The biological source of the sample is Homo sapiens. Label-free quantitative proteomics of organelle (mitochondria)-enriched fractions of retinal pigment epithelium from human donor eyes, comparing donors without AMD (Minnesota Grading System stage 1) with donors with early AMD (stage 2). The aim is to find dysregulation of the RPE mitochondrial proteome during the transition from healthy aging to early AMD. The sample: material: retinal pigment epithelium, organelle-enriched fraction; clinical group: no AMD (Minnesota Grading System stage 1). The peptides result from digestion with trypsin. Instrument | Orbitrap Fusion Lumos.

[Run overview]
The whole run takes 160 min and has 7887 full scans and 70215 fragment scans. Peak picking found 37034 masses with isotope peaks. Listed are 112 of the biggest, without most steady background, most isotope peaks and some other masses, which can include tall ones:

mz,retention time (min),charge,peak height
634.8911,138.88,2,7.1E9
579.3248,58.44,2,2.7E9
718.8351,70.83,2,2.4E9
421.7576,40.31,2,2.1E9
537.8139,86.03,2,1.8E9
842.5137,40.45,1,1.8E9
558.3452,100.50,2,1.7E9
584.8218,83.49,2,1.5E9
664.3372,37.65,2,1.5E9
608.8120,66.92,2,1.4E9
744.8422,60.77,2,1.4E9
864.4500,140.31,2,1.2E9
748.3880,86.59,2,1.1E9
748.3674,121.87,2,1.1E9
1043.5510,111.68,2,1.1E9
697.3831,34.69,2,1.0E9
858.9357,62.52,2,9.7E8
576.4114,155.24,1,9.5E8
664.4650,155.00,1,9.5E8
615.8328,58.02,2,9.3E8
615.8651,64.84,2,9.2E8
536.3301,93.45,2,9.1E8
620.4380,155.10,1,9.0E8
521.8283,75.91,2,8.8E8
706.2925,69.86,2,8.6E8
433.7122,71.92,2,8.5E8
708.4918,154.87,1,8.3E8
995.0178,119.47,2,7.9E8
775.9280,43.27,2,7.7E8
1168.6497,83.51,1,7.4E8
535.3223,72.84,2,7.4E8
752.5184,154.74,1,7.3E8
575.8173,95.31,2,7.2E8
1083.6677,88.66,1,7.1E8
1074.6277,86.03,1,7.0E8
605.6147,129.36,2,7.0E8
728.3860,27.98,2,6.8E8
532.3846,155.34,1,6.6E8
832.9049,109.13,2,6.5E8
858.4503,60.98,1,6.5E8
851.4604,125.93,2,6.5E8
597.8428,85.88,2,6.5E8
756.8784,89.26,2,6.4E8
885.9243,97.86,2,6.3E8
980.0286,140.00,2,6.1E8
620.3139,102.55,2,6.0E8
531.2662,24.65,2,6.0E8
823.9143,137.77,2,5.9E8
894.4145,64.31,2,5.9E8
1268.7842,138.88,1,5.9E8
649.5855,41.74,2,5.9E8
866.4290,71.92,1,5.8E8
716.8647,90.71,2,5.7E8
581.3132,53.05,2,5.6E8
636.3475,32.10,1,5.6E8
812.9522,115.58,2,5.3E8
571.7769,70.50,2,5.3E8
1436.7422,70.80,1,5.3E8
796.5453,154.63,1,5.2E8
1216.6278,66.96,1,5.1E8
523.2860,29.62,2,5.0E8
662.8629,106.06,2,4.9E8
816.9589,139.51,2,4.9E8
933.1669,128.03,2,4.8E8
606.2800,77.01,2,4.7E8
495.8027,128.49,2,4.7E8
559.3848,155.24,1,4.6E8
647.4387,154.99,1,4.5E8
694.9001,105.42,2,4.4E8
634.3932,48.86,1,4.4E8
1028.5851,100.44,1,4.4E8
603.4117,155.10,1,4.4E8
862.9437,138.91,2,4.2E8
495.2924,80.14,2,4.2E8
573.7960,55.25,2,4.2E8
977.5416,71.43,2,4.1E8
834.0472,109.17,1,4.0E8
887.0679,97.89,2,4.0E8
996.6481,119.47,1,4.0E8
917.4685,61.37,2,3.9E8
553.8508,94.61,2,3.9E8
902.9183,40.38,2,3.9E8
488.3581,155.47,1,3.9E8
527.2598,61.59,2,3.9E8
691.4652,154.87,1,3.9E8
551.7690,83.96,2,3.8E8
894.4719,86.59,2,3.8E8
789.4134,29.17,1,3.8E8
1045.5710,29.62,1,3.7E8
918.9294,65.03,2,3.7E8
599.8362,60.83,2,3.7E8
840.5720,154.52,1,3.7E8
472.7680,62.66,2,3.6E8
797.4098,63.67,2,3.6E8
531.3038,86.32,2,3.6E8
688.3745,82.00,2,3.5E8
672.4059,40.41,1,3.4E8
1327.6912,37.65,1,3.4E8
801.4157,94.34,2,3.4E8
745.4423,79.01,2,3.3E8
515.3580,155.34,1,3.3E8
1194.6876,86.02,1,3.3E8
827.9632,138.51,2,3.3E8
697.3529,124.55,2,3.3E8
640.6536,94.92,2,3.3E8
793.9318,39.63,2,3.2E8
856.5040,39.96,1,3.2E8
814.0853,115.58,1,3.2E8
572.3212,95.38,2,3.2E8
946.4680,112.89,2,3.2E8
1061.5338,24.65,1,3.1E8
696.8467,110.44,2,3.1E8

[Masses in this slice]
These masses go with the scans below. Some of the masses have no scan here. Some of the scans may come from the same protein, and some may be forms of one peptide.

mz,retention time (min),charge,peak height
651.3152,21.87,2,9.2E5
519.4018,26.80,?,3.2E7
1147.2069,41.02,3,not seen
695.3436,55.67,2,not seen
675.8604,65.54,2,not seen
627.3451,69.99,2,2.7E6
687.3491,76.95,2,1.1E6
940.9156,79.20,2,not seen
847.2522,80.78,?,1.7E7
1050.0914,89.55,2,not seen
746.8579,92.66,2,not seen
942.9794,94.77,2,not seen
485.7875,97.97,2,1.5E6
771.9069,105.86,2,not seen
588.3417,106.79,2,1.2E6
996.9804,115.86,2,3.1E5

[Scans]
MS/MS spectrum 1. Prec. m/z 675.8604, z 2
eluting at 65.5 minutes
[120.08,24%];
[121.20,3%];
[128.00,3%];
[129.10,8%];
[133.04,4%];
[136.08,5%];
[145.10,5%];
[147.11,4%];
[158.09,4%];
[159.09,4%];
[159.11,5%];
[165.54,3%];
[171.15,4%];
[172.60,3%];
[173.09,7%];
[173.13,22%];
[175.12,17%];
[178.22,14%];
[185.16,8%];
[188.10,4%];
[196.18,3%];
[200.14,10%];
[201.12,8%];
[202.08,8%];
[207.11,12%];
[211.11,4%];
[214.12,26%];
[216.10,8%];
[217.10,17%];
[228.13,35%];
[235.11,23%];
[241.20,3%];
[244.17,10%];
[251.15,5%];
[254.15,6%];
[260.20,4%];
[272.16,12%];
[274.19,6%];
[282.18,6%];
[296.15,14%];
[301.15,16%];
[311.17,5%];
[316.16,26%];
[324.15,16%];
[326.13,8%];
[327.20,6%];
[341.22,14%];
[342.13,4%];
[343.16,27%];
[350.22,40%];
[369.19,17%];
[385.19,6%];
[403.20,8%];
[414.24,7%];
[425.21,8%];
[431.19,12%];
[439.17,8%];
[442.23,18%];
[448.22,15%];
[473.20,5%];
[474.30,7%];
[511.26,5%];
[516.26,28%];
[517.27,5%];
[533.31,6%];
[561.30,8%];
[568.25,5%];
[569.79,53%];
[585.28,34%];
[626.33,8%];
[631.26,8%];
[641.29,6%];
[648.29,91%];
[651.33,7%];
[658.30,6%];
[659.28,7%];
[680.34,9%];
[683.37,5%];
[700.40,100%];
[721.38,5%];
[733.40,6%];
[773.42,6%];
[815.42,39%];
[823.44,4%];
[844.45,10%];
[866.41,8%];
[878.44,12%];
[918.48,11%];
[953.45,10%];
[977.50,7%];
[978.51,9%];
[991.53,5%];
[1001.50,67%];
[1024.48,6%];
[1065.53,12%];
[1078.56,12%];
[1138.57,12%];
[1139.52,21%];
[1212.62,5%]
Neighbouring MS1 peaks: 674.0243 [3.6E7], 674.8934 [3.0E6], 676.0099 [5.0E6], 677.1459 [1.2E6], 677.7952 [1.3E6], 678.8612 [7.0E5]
Assignments: {"158.09": "y1-NH3", "159.09": "Imm-W", "175.12": "y1", "185.16": "a2", "274.19": "y2", "342.13": "internal-DPE", "350.22": "b3", "439.17": "internal-HWD", "474.30": "y4", "569.79": "y9(2+)", "626.33": "y10(2+)", "683.37": "y6-NH3", "700.40": "y6", "815.42": "y7", "1001.50": "y8", "1138.57": "y9"}
Call: VLHWDPETVVR
Match confidence: confident, 99%
From: Ras-related protein Rab-38 (RAB38, P57729)

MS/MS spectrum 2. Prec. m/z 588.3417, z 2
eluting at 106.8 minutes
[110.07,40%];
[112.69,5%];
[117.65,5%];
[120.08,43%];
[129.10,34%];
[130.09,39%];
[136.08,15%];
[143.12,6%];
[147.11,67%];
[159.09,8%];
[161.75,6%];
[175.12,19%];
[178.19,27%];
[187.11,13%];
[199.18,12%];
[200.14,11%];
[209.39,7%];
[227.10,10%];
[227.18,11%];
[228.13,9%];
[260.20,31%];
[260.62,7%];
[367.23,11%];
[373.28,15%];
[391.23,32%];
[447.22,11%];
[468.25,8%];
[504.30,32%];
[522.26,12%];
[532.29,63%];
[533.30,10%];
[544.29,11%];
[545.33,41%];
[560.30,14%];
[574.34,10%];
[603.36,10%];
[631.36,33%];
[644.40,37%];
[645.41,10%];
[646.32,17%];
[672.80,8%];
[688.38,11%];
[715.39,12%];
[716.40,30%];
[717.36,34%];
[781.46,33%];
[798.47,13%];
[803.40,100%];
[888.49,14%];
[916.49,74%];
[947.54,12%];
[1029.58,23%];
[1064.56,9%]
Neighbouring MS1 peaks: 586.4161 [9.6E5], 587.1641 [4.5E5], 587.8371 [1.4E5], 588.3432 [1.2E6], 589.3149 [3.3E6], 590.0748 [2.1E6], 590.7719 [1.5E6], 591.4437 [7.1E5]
Assignments: {"110.07": "Imm-H", "129.10": "y1-H2O", "130.09": "y1-NH3", "147.11": "y1", "199.18": "internal-LL-CO", "227.18": "internal-LL", "260.20": "y2", "373.28": "y3", "391.23": "y7(2+)", "504.30": "a5", "532.29": "b5", "545.33": "y5", "603.36": "a6", "631.36": "b6", "644.40": "y6", "688.38": "b7", "781.46": "y7", "803.40": "b8", "888.49": "a9", "916.49": "b9", "1029.58": "b10"}
Call: [Gln->pyro-Glu]-QGLLHVGDIIK
Match confidence: confident, 99%
From: MAGUK p55 subfamily member 2 (MPP2, Q14168) (or a close relative)

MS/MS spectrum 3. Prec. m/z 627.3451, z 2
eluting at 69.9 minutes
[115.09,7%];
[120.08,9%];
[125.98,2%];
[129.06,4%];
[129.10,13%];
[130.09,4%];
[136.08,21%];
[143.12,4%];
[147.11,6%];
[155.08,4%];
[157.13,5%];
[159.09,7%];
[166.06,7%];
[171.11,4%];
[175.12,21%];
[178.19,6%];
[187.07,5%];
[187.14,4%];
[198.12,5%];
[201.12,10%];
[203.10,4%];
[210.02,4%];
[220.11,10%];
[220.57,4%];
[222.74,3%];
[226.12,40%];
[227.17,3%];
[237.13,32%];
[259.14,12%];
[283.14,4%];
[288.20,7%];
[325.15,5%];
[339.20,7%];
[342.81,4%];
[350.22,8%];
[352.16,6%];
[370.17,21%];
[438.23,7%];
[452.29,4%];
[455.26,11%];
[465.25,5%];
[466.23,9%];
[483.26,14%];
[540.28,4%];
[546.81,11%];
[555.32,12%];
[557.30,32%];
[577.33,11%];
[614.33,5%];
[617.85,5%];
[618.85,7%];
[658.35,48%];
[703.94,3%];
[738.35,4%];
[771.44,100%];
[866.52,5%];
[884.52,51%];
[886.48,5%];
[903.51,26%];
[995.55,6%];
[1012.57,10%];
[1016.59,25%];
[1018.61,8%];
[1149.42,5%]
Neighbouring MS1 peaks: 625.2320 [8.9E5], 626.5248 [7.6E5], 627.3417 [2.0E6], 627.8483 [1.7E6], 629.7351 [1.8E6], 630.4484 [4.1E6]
Assignments: {"143.12": "internal-LG-CO", "155.08": "internal-GP", "171.11": "internal-LG", "175.12": "y1", "198.12": "internal-PQ-CO", "226.12": "internal-PQ", "227.17": "internal-IL", "283.14": "internal-GPQ", "339.20": "internal-PQI", "352.16": "b4-H2O", "370.17": "b4", "452.29": "internal-PQIL", "455.26": "a5", "465.25": "b5-H2O", "466.23": "b5-NH3", "483.26": "b5", "540.28": "y5-NH3", "546.81": "y10-NH3(2+)", "555.32": "y10(2+)", "557.30": "y5", "658.35": "y6", "771.44": "y7", "866.52": "y8-H2O", "884.52": "y8", "995.55": "y9-NH3", "1012.57": "y9"}
Call: SGPQILTPLGDR
Match confidence: confident, 99%
From: Isoform 2 of NHS-like protein 3 (NHSL3, Q9P206-2) (or a close relative)

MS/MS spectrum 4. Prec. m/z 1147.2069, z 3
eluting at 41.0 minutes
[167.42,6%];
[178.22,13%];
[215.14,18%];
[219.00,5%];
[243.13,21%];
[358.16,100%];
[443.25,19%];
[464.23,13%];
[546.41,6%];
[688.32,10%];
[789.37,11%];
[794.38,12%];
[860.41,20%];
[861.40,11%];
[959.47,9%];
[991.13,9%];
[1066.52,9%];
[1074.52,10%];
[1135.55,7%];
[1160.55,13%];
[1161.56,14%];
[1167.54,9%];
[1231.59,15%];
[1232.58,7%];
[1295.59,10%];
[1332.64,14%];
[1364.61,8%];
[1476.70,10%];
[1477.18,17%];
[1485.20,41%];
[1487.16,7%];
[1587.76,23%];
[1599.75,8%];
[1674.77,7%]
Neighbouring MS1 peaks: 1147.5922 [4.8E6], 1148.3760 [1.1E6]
Assignments: {"215.14": "a2", "243.13": "b2", "358.16": "b3", "464.23": "y4", "688.32": "y6", "789.37": "y7", "794.38": "y16(2+)", "860.41": "y8", "959.47": "y9", "1160.55": "y11", "1161.56": "y11 iso1", "1231.59": "y12", "1332.64": "y13", "1485.20": "y29(2+)", "1587.76": "y16", "1674.77": "y17"}
Call: IEDLPTSESTVHAQEQSPSATASNVATSHSTEK
Match confidence: probable, 90%
From: Podoplanin (PDPN, Q86YL7)

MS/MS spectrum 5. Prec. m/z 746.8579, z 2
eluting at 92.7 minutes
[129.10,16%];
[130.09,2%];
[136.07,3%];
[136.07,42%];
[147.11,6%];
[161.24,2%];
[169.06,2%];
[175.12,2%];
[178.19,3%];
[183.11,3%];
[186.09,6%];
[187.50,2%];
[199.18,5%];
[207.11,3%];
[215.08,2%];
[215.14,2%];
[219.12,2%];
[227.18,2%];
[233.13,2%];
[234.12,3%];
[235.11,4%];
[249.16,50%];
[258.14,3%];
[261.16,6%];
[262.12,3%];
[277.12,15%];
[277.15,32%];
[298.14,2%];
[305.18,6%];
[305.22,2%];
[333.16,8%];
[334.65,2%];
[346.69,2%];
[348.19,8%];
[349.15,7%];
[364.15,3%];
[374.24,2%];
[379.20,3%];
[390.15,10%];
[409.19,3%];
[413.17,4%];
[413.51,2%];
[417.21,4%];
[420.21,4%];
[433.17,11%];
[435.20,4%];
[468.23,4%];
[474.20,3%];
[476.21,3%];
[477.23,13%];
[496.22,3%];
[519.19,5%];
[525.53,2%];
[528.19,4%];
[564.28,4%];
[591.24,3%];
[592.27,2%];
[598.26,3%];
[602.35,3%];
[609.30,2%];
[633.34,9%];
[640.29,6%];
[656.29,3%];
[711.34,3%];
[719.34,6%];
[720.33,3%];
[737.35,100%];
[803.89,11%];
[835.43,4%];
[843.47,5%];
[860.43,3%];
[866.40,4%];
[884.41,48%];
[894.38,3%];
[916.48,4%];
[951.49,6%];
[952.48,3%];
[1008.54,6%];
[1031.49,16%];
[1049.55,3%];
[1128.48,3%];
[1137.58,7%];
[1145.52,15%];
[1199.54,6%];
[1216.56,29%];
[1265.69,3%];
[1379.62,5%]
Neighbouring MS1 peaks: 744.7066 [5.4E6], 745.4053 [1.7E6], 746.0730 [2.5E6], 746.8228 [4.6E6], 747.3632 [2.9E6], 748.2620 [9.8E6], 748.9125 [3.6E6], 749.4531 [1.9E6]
Assignments: {"129.10": "y1-H2O", "130.09": "y1-NH3", "136.07": "Imm-Y", "147.11": "y1", "186.09": "internal-AN", "207.11": "internal-YA-CO", "234.12": "internal-NF-CO", "235.11": "internal-YA", "249.16": "a2", "262.12": "internal-NF", "277.15": "b2", "305.18": "y3", "333.16": "internal-ANF", "348.19": "b3", "349.15": "internal-YAN", "409.19": "internal-NFF", "420.21": "y4", "433.17": "internal-PYGD", "477.23": "y5", "496.22": "internal-YANF", "591.24": "internal-PYGDAS", "592.27": "b5-NH3", "609.30": "b5", "640.29": "y6", "719.34": "y7-H2O", "737.35": "y7", "866.40": "y8-H2O", "884.41": "y8", "1031.49": "y9", "1145.52": "y10", "1199.54": "y11-NH3", "1216.56": "y11", "1379.62": "y12"}
Call: IYANFFPYGDASK
Match confidence: confident, 99%
From: Hippocalcin-like protein 1 (HPCAL1, P37235) (or a close relative)

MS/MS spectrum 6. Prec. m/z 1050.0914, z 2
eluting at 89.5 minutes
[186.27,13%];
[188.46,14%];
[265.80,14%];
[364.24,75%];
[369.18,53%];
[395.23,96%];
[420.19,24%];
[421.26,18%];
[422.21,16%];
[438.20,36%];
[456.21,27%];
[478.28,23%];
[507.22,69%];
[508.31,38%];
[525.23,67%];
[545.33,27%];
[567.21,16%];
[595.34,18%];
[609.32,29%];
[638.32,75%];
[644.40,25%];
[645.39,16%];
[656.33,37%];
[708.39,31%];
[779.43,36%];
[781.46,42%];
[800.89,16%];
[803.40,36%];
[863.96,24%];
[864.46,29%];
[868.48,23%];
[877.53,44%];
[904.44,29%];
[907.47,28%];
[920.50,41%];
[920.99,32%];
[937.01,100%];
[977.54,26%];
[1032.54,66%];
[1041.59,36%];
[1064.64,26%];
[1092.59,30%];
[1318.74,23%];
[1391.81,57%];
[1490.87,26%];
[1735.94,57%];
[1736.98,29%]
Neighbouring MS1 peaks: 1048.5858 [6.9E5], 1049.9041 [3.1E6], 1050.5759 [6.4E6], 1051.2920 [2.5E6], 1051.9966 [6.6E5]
Against scan 2, this peptide measures about 923.50 Da heavier. Shared peaks include scan 2's y5, y6 and y7.
Assignments: {"364.24": "b3", "421.26": "b4", "478.28": "b5", "545.33": "y5", "609.32": "b6", "644.40": "y6", "708.39": "b7", "779.43": "b8", "781.46": "y7", "863.96": "b17(2+)", "864.46": "b17(2+) iso1", "868.48": "y17(2+)", "877.53": "y8-NH3", "907.47": "b9", "920.50": "b18(2+)", "937.01": "y18(2+)", "1041.59": "p-NH3(2+)", "1064.64": "y10", "1318.74": "b13", "1391.81": "y13", "1490.87": "y14", "1735.94": "y17"}
Call: ILHGGMVAQQGLLHVGDIIK
Match confidence: confident, 99%
From: MAGUK p55 subfamily member 2 (MPP2, Q14168)

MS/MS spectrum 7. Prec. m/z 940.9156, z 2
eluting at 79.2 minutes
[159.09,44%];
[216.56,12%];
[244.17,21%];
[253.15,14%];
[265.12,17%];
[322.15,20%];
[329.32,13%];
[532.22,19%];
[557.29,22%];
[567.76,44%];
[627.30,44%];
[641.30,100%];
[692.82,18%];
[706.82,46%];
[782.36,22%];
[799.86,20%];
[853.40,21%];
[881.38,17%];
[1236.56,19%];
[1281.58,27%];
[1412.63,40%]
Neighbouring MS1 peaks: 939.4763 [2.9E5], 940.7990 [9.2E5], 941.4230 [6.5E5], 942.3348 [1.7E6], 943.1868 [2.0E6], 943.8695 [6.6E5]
Assignments: {"159.09": "Imm-W", "265.12": "y2-H2O", "532.22": "b5", "567.76": "b11(2+)", "627.30": "b6-H2O", "641.30": "b12(2+)", "706.82": "b13(2+)", "782.36": "b7", "799.86": "b14(2+)", "853.40": "b8", "881.38": "b15(2+)", "1281.58": "b12", "1412.63": "b13"}
Call: TTEEALHASHGFMWYT
Match confidence: confident, 99%
From: NADH dehydrogenase [ubiquinone] 1 alpha subcomplex subunit 13 (NDUFA13, Q9P0J0)

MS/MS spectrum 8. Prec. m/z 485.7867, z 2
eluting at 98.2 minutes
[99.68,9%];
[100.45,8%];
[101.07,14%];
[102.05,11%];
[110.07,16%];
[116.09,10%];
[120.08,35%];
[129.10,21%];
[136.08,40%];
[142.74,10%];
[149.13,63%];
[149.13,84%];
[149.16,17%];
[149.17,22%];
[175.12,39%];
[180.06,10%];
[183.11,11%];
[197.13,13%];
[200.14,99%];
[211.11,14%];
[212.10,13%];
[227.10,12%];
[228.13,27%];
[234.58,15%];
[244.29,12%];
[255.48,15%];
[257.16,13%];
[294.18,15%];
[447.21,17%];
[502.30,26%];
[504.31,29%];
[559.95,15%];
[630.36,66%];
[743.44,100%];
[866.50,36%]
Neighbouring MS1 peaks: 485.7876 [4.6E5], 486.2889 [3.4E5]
Assignments: {"101.07": "Imm-Q", "175.12": "y1", "200.14": "a2", "211.11": "b2-NH3", "228.13": "b2", "502.30": "y4", "630.36": "y5", "743.44": "y6"}
Call: NLLQDVLR
Match confidence: confident, 98%
From: L-fucose kinase (FCSK, Q8N0W3)

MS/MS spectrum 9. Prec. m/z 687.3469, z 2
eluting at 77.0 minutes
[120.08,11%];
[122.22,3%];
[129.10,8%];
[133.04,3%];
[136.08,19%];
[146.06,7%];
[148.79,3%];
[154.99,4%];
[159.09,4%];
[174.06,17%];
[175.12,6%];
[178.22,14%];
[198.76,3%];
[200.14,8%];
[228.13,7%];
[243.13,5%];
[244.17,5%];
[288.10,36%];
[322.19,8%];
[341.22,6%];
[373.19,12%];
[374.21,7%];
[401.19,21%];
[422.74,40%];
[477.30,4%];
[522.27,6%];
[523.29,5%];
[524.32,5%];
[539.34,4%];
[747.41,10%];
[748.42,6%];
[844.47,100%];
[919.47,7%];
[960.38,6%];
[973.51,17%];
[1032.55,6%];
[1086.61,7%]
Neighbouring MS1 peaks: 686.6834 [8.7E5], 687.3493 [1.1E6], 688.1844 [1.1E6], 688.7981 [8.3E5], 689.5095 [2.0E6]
Assignments: {"120.08": "Imm-F", "146.06": "a1", "174.06": "b1", "175.12": "y1", "200.14": "internal-KA", "228.13": "internal-NL", "243.13": "internal-LE", "288.10": "b2", "322.19": "y2", "373.19": "a3", "374.21": "y6(2+)", "401.19": "b3", "422.74": "y7(2+)", "522.27": "y4", "523.29": "internal-PPKAE", "747.41": "y6", "844.47": "y7", "973.51": "y8"}
Call: [Acetyl]-MNLEPPKAEFR
Match confidence: confident, 99%
From: Retinal rod rhodopsin-sensitive cGMP 3',5'-cyclic phosphodiesterase subunit gamma (PDE6G, P18545)

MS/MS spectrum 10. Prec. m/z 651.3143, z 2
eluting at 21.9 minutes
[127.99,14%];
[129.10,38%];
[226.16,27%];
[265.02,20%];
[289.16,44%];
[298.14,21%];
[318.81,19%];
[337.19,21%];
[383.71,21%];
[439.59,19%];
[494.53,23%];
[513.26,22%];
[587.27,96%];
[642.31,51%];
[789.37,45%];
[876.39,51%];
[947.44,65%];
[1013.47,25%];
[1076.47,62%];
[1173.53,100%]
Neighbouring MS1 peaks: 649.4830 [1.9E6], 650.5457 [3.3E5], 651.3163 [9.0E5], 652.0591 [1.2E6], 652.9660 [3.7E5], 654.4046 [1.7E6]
Assignments: {"226.16": "b2", "289.16": "y2", "298.14": "internal-PEA", "337.19": "b3-H2O", "513.26": "b5", "587.27": "y10(2+)", "642.31": "p-H2O(2+)", "789.37": "y6", "876.39": "y7", "947.44": "y8", "1013.47": "b9", "1076.47": "y9", "1173.53": "y10"}
Call: KPEASHSFENR
Match confidence: confident, 99%
From: Isoform 2 of NADH dehydrogenase [ubiquinone] flavoprotein 3, mitochondrial (NDUFV3, P56181-2)

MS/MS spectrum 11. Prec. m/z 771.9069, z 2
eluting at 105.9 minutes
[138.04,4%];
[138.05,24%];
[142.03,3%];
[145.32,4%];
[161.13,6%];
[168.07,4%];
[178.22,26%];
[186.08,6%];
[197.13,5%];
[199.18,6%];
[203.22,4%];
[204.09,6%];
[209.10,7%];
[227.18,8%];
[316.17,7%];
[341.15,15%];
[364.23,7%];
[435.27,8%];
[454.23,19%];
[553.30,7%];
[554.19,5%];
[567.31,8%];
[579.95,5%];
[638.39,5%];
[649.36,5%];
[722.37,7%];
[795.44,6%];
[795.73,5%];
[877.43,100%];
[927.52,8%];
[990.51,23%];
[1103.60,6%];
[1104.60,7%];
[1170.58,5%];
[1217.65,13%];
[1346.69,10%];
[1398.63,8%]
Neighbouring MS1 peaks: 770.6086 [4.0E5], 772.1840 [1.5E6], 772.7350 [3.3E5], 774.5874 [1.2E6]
Assignments: {"197.13": "b2", "199.18": "internal-LL-CO", "227.18": "internal-LL", "316.17": "internal-PFA", "341.15": "internal-PEN", "454.23": "internal-PENL", "553.30": "b5", "567.31": "internal-PENLL", "649.36": "b6-NH3", "722.37": "y12(2+)", "877.43": "y7", "990.51": "y8", "1103.60": "y9", "1217.65": "y10", "1346.69": "y11"}
Call: VPENLLPFAVQC[Carbamidomethyl]R
Match confidence: confident, 99%
From: Ubiquitin conjugation factor E4 A (UBE4A, Q14139)

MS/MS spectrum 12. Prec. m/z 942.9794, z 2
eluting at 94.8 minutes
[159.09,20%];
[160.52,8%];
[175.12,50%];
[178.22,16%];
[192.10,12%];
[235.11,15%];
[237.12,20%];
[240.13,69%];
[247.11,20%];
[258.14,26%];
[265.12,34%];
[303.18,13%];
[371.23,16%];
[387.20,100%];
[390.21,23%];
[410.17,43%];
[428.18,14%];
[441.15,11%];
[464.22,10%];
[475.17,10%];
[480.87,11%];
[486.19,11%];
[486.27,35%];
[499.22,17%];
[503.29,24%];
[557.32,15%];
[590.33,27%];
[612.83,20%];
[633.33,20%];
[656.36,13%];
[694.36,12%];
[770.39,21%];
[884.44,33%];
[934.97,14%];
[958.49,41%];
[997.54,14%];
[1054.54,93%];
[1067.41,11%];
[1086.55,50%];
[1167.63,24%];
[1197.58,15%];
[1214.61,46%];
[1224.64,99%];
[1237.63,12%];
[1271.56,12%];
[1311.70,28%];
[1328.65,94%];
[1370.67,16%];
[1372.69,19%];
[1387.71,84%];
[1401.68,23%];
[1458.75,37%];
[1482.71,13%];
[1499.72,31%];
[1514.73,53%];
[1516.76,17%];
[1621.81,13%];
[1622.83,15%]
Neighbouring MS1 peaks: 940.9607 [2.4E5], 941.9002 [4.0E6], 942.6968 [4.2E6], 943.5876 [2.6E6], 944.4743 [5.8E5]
Assignments: {"159.09": "Imm-W", "175.12": "y1", "240.13": "b3-H2O", "258.14": "b3", "303.18": "y2", "371.23": "b4", "390.21": "y3", "486.27": "y4-NH3", "503.29": "y4", "590.33": "y5", "958.49": "y9", "1086.55": "y10", "1197.58": "y11-NH3", "1214.61": "y11", "1328.65": "y12", "1514.73": "y13"}
Call: GSLLWNQQD[Dehydrated]GTLSLSQR
Match confidence: possible, 55%
Competing matches: GSLLWNQQDGT[Dehydrated]LSLSQR [unlikely, 35%]
The site of the modification is ambiguous.
From: ER membrane protein complex subunit 10 (EMC10, Q5UCC4)

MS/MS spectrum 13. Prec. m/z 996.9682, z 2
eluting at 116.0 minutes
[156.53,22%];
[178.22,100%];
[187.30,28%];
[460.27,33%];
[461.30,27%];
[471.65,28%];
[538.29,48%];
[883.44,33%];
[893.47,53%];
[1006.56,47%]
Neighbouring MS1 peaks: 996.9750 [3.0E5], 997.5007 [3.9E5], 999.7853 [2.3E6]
Assignments: {"893.47": "y7", "1006.56": "y8"}
Call: [Gln->pyro-Glu]-QMDTNNDGKLSLEEFIR
Match confidence: possible, 60%
From: Hippocalcin-like protein 1 (HPCAL1, P37235) (or a close relative), if the peptide is right

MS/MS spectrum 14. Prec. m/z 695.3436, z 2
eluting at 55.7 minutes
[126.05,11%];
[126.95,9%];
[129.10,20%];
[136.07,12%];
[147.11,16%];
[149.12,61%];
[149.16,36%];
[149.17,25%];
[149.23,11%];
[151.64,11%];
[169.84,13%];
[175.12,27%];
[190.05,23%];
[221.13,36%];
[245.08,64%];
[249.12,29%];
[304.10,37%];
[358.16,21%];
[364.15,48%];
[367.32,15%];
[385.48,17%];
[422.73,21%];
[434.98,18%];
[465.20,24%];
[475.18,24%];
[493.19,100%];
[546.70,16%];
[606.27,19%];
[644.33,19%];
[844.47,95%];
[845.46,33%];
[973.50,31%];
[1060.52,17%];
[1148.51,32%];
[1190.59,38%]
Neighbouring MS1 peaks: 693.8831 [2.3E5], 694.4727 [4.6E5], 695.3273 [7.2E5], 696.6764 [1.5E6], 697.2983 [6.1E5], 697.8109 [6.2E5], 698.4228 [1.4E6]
Against scan 9, this peptide measures about 15.99 Da heavier. Recurring here: scan 9's y1, y7, y7(2+) and y8. Moved by the same mass: scan 9's b1 to 190.05, b2 to 304.10.
Assignments: {"175.12": "y1", "190.05": "b1", "304.10": "b2", "422.73": "y7(2+)", "844.47": "y7", "973.50": "y8"}
Call: [Acetyl]-M[Oxidation]NLEPPKAEFR
Match confidence: confident, 98%
From: Retinal rod rhodopsin-sensitive cGMP 3',5'-cyclic phosphodiesterase subunit gamma (PDE6G, P18545)

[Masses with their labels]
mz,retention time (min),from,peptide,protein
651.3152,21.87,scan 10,KPEASHSFENR,NDUFV3
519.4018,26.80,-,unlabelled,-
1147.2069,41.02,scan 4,IEDLPTSESTVHAQEQSPSATASNVATSHSTEK,PDPN
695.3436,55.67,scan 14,[Acetyl]-M[Oxidation]NLEPPKAEFR,PDE6G
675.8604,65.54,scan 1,VLHWDPETVVR,RAB38
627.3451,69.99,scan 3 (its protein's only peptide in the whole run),SGPQILTPLGDR,NHSL3 (or a close relative) (rests on one peptide)
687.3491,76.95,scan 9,[Acetyl]-MNLEPPKAEFR,PDE6G
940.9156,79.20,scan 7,TTEEALHASHGFMWYT,NDUFA13
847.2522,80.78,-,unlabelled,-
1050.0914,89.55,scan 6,ILHGGMVAQQGLLHVGDIIK,MPP2
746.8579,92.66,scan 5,IYANFFPYGDASK,HPCAL1 (or a close relative)
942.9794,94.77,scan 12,GSLLWNQQD[Dehydrated]GTLSLSQR (site uncertain),EMC10
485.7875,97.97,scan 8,NLLQDVLR,FCSK
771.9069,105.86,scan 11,VPENLLPFAVQC[Carbamidomethyl]R,UBE4A
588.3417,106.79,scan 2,[Gln->pyro-Glu]-QGLLHVGDIIK,MPP2 (or a close relative)
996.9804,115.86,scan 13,[Gln->pyro-Glu]-QMDTNNDGKLSLEEFIR (uncertain),"HPCAL1 (or a close relative), if the peptide is right"

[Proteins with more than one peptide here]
- Scans 2 and 6: 2 peptides of MAGUK p55 subfamily member 2 (MPP2, Q14168). These scans cover residues 191-210 of its 576 residues. 1 of the peptides could also come from a close relative.